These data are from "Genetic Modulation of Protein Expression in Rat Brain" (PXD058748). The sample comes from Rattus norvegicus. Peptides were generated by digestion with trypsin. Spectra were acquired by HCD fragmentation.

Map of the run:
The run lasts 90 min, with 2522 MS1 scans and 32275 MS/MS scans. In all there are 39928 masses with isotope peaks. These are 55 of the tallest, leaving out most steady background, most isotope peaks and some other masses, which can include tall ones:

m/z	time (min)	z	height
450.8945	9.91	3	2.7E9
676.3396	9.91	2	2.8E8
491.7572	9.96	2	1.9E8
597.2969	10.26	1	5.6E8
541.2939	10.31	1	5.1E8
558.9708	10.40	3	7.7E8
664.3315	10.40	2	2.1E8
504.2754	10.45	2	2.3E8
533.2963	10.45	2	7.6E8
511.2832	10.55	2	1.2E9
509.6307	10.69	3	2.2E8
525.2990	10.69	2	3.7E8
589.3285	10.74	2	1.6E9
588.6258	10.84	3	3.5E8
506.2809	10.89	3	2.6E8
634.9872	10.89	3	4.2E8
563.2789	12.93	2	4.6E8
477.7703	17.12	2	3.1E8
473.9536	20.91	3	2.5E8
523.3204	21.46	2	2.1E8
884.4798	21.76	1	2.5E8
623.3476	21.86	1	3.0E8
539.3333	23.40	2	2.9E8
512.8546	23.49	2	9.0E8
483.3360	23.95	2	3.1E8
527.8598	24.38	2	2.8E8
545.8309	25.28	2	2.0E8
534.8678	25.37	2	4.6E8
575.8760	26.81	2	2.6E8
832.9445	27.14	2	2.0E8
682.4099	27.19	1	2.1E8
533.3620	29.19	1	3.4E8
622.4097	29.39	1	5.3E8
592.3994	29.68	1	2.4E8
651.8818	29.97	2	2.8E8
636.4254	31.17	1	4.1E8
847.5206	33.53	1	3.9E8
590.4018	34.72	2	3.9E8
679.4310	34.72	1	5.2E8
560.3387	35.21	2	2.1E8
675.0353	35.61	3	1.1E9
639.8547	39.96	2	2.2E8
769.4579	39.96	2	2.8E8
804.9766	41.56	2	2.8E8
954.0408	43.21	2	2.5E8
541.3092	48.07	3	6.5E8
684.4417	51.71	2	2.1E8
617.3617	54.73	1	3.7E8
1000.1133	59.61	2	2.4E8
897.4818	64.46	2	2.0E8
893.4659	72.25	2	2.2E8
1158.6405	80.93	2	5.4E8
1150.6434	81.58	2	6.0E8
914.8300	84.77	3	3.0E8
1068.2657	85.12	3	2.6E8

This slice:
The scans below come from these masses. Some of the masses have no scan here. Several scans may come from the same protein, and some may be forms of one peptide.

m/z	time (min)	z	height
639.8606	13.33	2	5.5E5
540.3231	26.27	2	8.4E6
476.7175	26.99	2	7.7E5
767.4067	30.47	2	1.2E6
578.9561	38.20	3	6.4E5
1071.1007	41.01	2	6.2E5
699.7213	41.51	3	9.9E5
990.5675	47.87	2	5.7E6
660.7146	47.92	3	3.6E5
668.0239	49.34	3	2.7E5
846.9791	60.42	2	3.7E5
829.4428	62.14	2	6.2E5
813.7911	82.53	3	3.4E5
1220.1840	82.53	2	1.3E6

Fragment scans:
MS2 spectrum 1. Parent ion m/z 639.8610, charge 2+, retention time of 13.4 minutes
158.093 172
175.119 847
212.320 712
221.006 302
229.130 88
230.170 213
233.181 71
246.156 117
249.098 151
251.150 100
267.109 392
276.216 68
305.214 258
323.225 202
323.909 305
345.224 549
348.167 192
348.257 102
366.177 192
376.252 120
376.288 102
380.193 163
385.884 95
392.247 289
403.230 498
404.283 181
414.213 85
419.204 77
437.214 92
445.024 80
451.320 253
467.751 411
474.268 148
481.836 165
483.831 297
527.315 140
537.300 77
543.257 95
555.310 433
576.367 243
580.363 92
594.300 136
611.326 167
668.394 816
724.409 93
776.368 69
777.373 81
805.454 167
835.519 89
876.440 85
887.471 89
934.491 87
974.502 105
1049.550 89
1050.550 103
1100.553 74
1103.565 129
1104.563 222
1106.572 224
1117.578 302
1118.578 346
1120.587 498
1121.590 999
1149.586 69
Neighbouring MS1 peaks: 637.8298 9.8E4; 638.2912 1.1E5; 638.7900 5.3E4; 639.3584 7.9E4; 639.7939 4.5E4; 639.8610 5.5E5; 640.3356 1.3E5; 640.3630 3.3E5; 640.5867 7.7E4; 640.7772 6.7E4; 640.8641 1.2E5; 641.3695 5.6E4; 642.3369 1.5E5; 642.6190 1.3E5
Best match: (tmtpro)-SYIHEVAR, probability 0.99
From: Unconventional myosin-Id (Myo1d, Q63357)
Explained peaks: {"158.093": "y1-NH3", "175.119": "y1", "229.130": "y2-NH3", "246.156": "y2", "305.214": "intact tag", "345.224": "y3", "348.167": "HEV-H2O internal", "366.177": "HEV internal", "380.193": "IHE internal", "392.247": "b1", "403.230": "b4(2+)", "414.213": "YIH internal", "437.214": "HEVA internal", "467.751": "b5(2+)", "474.268": "y4", "527.315": "a2", "537.300": "b2-H2O", "543.257": "YIHE internal", "555.310": "b2", "594.300": "y5-NH3", "611.326": "y5", "668.394": "b3", "724.409": "y6", "805.454": "b4", "887.471": "y7", "934.491": "b5"}

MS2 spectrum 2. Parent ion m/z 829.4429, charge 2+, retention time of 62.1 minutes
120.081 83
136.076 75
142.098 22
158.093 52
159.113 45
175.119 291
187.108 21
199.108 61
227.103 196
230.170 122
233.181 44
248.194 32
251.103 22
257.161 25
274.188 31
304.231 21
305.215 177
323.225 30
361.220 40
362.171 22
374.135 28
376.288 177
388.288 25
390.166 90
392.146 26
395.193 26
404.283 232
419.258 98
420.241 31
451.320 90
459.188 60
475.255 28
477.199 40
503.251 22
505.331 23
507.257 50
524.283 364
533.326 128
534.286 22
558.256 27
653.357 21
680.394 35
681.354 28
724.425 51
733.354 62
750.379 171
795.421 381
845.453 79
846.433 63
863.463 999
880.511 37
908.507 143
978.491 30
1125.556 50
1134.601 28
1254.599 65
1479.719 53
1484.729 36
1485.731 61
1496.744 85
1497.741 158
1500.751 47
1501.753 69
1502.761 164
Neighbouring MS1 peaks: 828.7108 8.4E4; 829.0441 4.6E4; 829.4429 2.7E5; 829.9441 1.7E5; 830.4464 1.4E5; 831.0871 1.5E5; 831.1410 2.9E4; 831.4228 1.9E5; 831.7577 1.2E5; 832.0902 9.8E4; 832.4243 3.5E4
Best match: (tmtpro)-VEFDLPEYSVR, probability 0.99
From: Sorting nexin-30 (Snx30, A0A0G2JUF2)
Explained peaks: {"120.081": "immonium F", "136.076": "immonium Y", "158.093": "y1-NH3", "159.113": "SV-CO internal", "175.119": "y1", "187.108": "SV internal", "199.108": "PE-CO internal", "227.103": "PE internal", "251.103": "YS internal", "257.161": "y2-NH3", "274.188": "y2", "305.215": "intact tag", "361.220": "y3", "374.135": "EFD-H2O internal", "376.288": "a1", "390.166": "PEY internal", "392.146": "EFD internal", "404.283": "b1", "477.199": "PEYS internal", "503.251": "LPEY internal", "505.331": "a2", "507.257": "y4-NH3", "524.283": "y4", "533.326": "b2", "680.394": "b3", "733.354": "y6-NH3", "750.379": "y6", "795.421": "b4", "845.453": "y7-H2O", "846.433": "y7-NH3", "863.463": "y7", "880.511": "a5", "908.507": "b5", "978.491": "y8", "1125.556": "y9", "1134.601": "b7", "1254.599": "y10"}

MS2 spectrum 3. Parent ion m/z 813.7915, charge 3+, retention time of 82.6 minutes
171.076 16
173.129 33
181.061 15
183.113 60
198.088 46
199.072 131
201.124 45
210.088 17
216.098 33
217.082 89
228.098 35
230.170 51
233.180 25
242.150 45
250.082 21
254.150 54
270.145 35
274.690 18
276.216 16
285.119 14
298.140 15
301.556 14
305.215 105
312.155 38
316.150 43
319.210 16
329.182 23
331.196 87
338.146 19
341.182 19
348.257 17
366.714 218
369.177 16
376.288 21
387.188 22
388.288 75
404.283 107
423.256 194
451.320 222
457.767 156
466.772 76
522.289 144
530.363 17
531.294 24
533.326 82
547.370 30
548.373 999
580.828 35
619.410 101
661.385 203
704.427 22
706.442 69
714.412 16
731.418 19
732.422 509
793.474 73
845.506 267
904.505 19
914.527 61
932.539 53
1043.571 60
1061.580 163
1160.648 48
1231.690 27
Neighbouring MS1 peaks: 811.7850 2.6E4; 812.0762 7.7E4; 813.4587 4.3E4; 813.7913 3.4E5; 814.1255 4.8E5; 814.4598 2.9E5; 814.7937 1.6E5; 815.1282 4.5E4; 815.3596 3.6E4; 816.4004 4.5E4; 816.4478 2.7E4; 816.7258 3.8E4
Best match: (tmtpro)-VEQALSEVASSLQSSAPK(tmtpro), probability 0.99
From: Tetratricopeptide repeat protein 7B (Ttc7b, A0A8I6A7F1)
Explained peaks: {"173.129": "LS-CO internal", "183.113": "LS-H2O internal", "198.088": "QS-H2O internal", "199.072": "SE-H2O internal", "201.124": "LS internal", "216.098": "QS internal", "217.082": "SE internal", "242.150": "LQ internal", "274.690": "y2(2+)", "298.140": "SEV-H2O internal", "305.215": "intact tag", "316.150": "SEV internal", "329.182": "SLQ internal", "376.288": "a1", "387.188": "SEVA internal", "404.283": "b1", "451.320": "y1", "530.363": "y2-H2O", "533.326": "b2", "548.373": "y2", "619.410": "y3", "661.385": "b3", "704.427": "a4", "706.442": "y4", "714.412": "b4-H2O", "732.422": "b4", "793.474": "y5", "845.506": "b5", "904.505": "y6-NH3", "914.527": "b6-H2O", "932.539": "b6", "1043.571": "b7-H2O", "1061.580": "b7", "1160.648": "b8", "1231.690": "b9"}

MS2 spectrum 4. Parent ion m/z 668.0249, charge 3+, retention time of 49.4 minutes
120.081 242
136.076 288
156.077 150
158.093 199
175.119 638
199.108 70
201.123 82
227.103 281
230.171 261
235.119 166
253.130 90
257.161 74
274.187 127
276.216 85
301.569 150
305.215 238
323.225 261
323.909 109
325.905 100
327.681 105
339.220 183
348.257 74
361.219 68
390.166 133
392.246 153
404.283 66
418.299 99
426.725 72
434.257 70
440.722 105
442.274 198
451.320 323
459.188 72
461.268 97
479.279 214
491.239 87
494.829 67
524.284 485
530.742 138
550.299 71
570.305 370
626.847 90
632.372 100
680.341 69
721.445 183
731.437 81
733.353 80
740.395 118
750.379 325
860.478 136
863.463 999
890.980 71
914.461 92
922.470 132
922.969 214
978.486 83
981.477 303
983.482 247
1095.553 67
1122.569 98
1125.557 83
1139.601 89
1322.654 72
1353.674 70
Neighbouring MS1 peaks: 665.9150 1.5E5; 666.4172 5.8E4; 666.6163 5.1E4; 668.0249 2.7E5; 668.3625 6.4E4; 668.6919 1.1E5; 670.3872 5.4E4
Compared with scan 2, the neutral mass is about 344.18 Da heavier. The peaks in common include that scan's y1, y2, y3, y4, y6, y7, y8 and y9. Shifted by that mass: that scan's b4 to 1139.601 (b7 here).
Best match: (tmtpro)-STRVEFDLPEYSVR, probability 0.99
From: Sorting nexin-30 (Snx30, A0A0G2JUF2)
Explained peaks: {"120.081": "immonium F", "136.076": "immonium Y", "158.093": "y1-NH3", "175.119": "y1", "199.108": "PE-CO internal", "227.103": "PE internal", "257.161": "y2-NH3", "274.187": "y2", "305.215": "intact tag", "361.219": "y3", "390.166": "PEY internal", "392.246": "b1", "524.284": "y4", "570.305": "b7(2+)", "626.847": "b8(2+)", "632.372": "b3-NH3", "731.437": "b4-NH3", "733.353": "y6-NH3", "750.379": "y6", "860.478": "b5-NH3", "863.463": "y7", "978.486": "y8", "1122.569": "b7-NH3", "1125.557": "y9", "1139.601": "b7", "1353.674": "y11"}

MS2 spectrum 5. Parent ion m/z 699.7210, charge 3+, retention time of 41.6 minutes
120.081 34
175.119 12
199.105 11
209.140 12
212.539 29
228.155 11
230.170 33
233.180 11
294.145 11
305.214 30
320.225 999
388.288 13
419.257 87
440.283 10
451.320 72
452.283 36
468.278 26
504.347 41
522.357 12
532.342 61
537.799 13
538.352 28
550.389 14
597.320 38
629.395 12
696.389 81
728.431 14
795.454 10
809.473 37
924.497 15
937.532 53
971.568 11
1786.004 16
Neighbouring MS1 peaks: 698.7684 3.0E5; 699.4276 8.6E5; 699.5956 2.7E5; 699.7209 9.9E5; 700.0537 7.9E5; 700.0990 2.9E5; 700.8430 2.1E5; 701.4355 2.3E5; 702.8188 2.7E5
Best match: (tmtpro)-YEVIQHVEEQSK(tmtpro), probability 0.99
From: Ankyrin repeat and IBR domain-containing protein 1 (Ankib1, D4A731)
Explained peaks: {"305.214": "intact tag", "440.283": "a1", "451.320": "y1", "468.278": "b1", "537.799": "b6(2+)", "538.352": "y2", "597.320": "b2", "696.389": "b3", "795.454": "y4", "809.473": "b4", "924.497": "y5", "937.532": "b5"}

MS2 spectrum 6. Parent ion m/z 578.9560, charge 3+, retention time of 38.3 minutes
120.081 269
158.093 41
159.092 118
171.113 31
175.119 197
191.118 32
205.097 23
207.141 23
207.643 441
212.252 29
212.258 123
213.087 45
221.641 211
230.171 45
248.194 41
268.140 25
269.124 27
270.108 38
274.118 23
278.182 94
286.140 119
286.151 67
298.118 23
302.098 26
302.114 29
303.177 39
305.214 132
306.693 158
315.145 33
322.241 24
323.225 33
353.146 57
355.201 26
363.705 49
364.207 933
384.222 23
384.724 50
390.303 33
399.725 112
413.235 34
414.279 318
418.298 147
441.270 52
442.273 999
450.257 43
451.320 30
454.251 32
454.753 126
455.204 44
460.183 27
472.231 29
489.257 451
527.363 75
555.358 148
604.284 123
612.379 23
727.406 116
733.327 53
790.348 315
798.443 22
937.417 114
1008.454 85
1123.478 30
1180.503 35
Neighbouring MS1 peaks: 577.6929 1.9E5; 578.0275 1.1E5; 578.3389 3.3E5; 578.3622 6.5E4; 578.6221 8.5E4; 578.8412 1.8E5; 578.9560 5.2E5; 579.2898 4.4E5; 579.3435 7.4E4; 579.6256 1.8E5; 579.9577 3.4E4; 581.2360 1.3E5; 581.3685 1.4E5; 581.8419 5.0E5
Best match: (tmtpro)-HLGDAFGEDWQR, probability 0.99
From: SHC-transforming protein 3 (Shc3, O70143)
Explained peaks: {"120.081": "immonium F", "158.093": "y1-NH3", "159.092": "immonium W", "171.113": "LG internal", "175.119": "y1", "205.097": "FG internal", "221.641": "b1(2+)", "274.118": "DW-CO internal", "278.182": "b2(2+)", "286.140": "LGD internal", "286.151": "y2-NH3", "302.098": "GED internal", "302.114": "DW internal", "303.177": "y2", "305.214": "intact tag", "306.693": "b3(2+)", "315.145": "WQ internal", "355.201": "b4-H2O(2+)", "364.207": "b4(2+)", "399.725": "b5(2+)", "414.279": "a1", "442.273": "b1", "472.231": "y3-NH3", "489.257": "y3", "527.363": "a2", "555.358": "b2", "604.284": "y4", "612.379": "b3", "727.406": "b4", "733.327": "y5", "790.348": "y6", "798.443": "b5", "937.417": "y7", "1008.454": "y8", "1123.478": "y9", "1180.503": "y10"}

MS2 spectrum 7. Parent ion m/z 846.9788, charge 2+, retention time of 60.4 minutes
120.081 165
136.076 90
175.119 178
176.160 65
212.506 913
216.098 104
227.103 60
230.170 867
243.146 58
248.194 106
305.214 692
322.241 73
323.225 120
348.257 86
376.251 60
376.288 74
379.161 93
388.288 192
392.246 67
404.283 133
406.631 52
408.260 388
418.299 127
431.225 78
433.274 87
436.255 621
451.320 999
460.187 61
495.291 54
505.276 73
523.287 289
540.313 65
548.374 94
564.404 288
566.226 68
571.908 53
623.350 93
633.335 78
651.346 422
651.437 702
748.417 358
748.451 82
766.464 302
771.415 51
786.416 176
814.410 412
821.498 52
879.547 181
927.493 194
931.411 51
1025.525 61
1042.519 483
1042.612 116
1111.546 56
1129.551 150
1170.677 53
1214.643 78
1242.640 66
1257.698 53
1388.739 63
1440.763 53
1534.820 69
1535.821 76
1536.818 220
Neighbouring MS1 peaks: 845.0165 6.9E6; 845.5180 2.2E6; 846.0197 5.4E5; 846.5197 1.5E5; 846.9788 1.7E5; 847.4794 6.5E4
Best match: (tmtpro)-MSQYLDSLK(tmtpro), probability 0.99
From: NADH-cytochrome b5 reductase 1 (Cyb5r1, Q5EB81)
Explained peaks: {"136.076": "immonium Y", "216.098": "SQ internal", "305.214": "intact tag", "379.161": "SQY internal", "408.260": "a1", "436.255": "b1", "451.320": "y1", "495.291": "a2", "505.276": "b2-H2O", "523.287": "b2", "564.404": "y2", "623.350": "a3", "633.335": "b3-H2O", "651.346": "b3", "651.437": "y3", "748.451": "y4-H2O", "766.464": "y4", "786.416": "a4", "814.410": "b4", "879.547": "y5", "927.493": "b5", "1042.519": "b6", "1042.612": "y6", "1111.546": "b7-H2O", "1129.551": "b7", "1170.677": "y7", "1214.643": "a8", "1242.640": "b8", "1257.698": "y8"}

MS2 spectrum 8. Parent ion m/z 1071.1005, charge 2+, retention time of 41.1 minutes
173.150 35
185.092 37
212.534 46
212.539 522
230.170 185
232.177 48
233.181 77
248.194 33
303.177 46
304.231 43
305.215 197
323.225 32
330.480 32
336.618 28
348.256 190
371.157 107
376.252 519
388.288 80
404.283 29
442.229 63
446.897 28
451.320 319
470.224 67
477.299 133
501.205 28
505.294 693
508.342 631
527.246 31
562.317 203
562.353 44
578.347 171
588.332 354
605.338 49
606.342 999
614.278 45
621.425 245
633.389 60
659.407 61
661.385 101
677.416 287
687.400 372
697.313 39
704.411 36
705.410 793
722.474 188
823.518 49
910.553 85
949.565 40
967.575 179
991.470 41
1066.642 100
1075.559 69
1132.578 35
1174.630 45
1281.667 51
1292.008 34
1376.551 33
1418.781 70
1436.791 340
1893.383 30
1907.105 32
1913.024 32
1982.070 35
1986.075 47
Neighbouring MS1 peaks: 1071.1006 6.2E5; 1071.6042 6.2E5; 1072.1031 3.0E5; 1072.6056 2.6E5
Best match: (tmtpro)-AETVPSGEVGSTTLGK(tmtpro), probability 0.99
From: G protein-regulated inducer of neurite outgrowth 1 (Gprin1, A0A8I6AJM0)
Explained peaks: {"185.092": "PS internal", "305.215": "intact tag", "348.256": "a1", "371.157": "PSGE internal", "376.252": "b1", "451.320": "y1", "470.224": "PSGEV internal", "477.299": "a2", "505.294": "b2", "508.342": "y2", "527.246": "PSGEVG internal", "578.347": "a3", "588.332": "b3-H2O", "606.342": "b3", "621.425": "y3", "677.416": "a4", "687.400": "b4-H2O", "705.410": "b4", "722.474": "y4", "823.518": "y5", "910.553": "y6", "949.565": "y7-H2O", "967.575": "y7", "1066.642": "y8", "1075.559": "b8", "1174.630": "b9", "1418.781": "y12-H2O", "1436.791": "y12"}

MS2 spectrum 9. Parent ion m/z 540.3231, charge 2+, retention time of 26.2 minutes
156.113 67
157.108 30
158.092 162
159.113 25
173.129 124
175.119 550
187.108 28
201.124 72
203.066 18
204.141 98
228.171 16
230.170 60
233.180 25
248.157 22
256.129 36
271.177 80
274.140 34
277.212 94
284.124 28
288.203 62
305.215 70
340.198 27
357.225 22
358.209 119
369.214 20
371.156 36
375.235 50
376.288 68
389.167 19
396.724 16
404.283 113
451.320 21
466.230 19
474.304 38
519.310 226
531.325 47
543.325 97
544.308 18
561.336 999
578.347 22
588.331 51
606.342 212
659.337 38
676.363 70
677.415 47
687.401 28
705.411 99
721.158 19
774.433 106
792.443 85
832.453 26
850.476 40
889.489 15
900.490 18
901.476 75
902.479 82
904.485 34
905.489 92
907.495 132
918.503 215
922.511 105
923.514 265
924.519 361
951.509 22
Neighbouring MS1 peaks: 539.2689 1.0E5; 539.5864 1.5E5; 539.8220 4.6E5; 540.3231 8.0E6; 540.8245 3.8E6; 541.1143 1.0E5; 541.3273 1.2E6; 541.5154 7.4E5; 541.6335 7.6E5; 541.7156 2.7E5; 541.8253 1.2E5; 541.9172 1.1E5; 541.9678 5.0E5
Best match: (tmtpro)-VDSVSLR, probability 0.99
From: G protein-regulated inducer of neurite outgrowth 1 (Gprin1, A0A8I6AJM0)
Explained peaks: {"157.108": "y1-H2O", "158.092": "y1-NH3", "159.113": "SV-CO internal", "173.129": "SL-CO internal", "175.119": "y1", "187.108": "SV internal", "201.124": "SL internal", "203.066": "DS internal", "256.129": "SVS-H2O internal", "271.177": "y2-NH3", "274.140": "SVS internal", "288.203": "y2", "305.215": "intact tag", "357.225": "y3-H2O", "358.209": "y3-NH3", "375.235": "y3", "376.288": "a1", "389.167": "DSVS internal", "404.283": "b1", "474.304": "y4", "519.310": "b2", "543.325": "y5-H2O", "544.308": "y5-NH3", "561.336": "y5", "578.347": "a3", "588.331": "b3-H2O", "606.342": "b3", "659.337": "y6-NH3", "676.363": "y6", "677.415": "a4", "687.401": "b4-H2O", "705.411": "b4", "774.433": "b5-H2O", "792.443": "b5"}

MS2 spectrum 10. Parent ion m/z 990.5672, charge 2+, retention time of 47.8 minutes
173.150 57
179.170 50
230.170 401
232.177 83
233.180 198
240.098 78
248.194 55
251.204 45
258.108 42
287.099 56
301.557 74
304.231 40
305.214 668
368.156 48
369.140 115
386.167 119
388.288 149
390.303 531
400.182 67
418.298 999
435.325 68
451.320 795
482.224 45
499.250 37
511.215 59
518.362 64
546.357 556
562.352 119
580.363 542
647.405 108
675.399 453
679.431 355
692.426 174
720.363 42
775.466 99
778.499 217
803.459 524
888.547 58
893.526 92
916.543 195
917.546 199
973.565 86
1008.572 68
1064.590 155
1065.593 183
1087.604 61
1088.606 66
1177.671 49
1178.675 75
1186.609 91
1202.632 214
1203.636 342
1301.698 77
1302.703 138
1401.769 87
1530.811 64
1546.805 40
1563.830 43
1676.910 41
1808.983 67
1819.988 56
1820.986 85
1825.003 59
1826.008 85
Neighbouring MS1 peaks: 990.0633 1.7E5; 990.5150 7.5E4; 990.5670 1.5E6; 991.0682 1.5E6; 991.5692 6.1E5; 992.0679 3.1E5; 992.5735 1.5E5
Best match: (tmtpro)-LQEQLGNDVVEK(tmtpro), probability 0.99
From: Phosphomannomutase (Pmm2, B5DF46)
Explained peaks: {"240.098": "QE-H2O internal", "258.108": "QE internal", "287.099": "GND internal", "305.214": "intact tag", "368.156": "QEQ-H2O internal", "386.167": "QEQ internal", "390.303": "a1", "400.182": "LGND internal", "418.298": "b1", "451.320": "y1", "499.250": "QEQL internal", "518.362": "a2", "546.357": "b2", "562.352": "y2-H2O", "580.363": "y2", "647.405": "a3", "675.399": "b3", "679.431": "y3", "775.466": "a4", "778.499": "y4", "803.459": "b4", "888.547": "a5", "893.526": "y5", "916.543": "b5", "917.546": "b5 M+1", "973.565": "b6", "1064.590": "y7", "1065.593": "y7 M+1", "1087.604": "b7", "1088.606": "b7 M+1", "1177.671": "y8", "1202.632": "b8", "1301.698": "b9"}

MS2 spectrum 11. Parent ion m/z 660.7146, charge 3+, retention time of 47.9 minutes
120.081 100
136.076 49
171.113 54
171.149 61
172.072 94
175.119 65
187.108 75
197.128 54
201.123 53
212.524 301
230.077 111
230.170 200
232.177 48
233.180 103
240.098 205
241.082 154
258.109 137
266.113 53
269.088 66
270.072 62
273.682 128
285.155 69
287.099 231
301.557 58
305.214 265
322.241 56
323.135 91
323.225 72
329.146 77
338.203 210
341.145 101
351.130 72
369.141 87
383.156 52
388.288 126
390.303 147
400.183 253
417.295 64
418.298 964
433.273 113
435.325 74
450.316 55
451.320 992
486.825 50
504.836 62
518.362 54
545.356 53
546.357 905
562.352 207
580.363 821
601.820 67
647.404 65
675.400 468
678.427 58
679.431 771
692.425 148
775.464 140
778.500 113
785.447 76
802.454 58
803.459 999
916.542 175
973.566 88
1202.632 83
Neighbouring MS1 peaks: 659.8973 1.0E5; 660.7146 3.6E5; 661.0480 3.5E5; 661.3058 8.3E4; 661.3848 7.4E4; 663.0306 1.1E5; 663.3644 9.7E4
Same neutral mass as scan 10, in a different charge state and at about the same time. Shared peaks include that scan's b4, b5, b6, b8, y1, y2, y3 and y4.
Best match: (tmtpro)-LQEQLGNDVVEK(tmtpro), probability 0.99
From: Phosphomannomutase (Pmm2, B5DF46)
Explained peaks: {"171.113": "LG internal", "172.072": "GN internal", "230.077": "ND internal", "240.098": "QE-H2O internal", "258.109": "QE internal", "285.155": "LGN internal", "287.099": "GND internal", "305.214": "intact tag", "329.146": "NDV internal", "390.303": "a1", "400.183": "LGND internal", "418.298": "b1", "451.320": "y1", "518.362": "a2", "546.357": "b2", "562.352": "y2-H2O", "580.363": "y2", "647.404": "a3", "675.400": "b3", "679.431": "y3", "775.464": "a4", "778.500": "y4", "785.447": "b4-H2O", "803.459": "b4", "916.542": "b5", "973.566": "b6", "1202.632": "b8"}

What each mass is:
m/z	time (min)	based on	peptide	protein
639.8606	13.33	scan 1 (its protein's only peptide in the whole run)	(tmtpro)-SYIHEVAR	Myo1d (rests on one peptide)
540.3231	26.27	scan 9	(tmtpro)-VDSVSLR	Gprin1
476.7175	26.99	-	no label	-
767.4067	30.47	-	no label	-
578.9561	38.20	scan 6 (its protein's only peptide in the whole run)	(tmtpro)-HLGDAFGEDWQR	Shc3 (rests on one peptide)
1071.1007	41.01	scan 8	(tmtpro)-AETVPSGEVGSTTLGK(tmtpro)	Gprin1
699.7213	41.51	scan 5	(tmtpro)-YEVIQHVEEQSK(tmtpro)	Ankib1
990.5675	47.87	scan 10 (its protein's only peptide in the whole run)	(tmtpro)-LQEQLGNDVVEK(tmtpro)	Pmm2 (rests on one peptide)
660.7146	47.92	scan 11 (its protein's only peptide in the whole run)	(tmtpro)-LQEQLGNDVVEK(tmtpro)	Pmm2 (rests on one peptide)
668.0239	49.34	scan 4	(tmtpro)-STRVEFDLPEYSVR	Snx30
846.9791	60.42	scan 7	(tmtpro)-MSQYLDSLK(tmtpro)	Cyb5r1
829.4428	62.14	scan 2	(tmtpro)-VEFDLPEYSVR	Snx30
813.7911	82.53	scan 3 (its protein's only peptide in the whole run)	(tmtpro)-VEQALSEVASSLQSSAPK(tmtpro)	Ttc7b (rests on one peptide)
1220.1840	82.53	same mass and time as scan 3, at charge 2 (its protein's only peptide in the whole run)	(tmtpro)-VEQALSEVASSLQSSAPK(tmtpro)	Ttc7b (rests on one peptide)

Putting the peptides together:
- Scans 2 and 4: 2 peptides of Sorting nexin-30 (Snx30, A0A0G2JUF2). These scans cover residues 117-130 of its 470 residues.
- Scans 8 and 9: 2 peptides of G protein-regulated inducer of neurite outgrowth 1 (Gprin1, A0A8I6AJM0). These scans cover residues 343-349 and 478-493 of its 914 residues.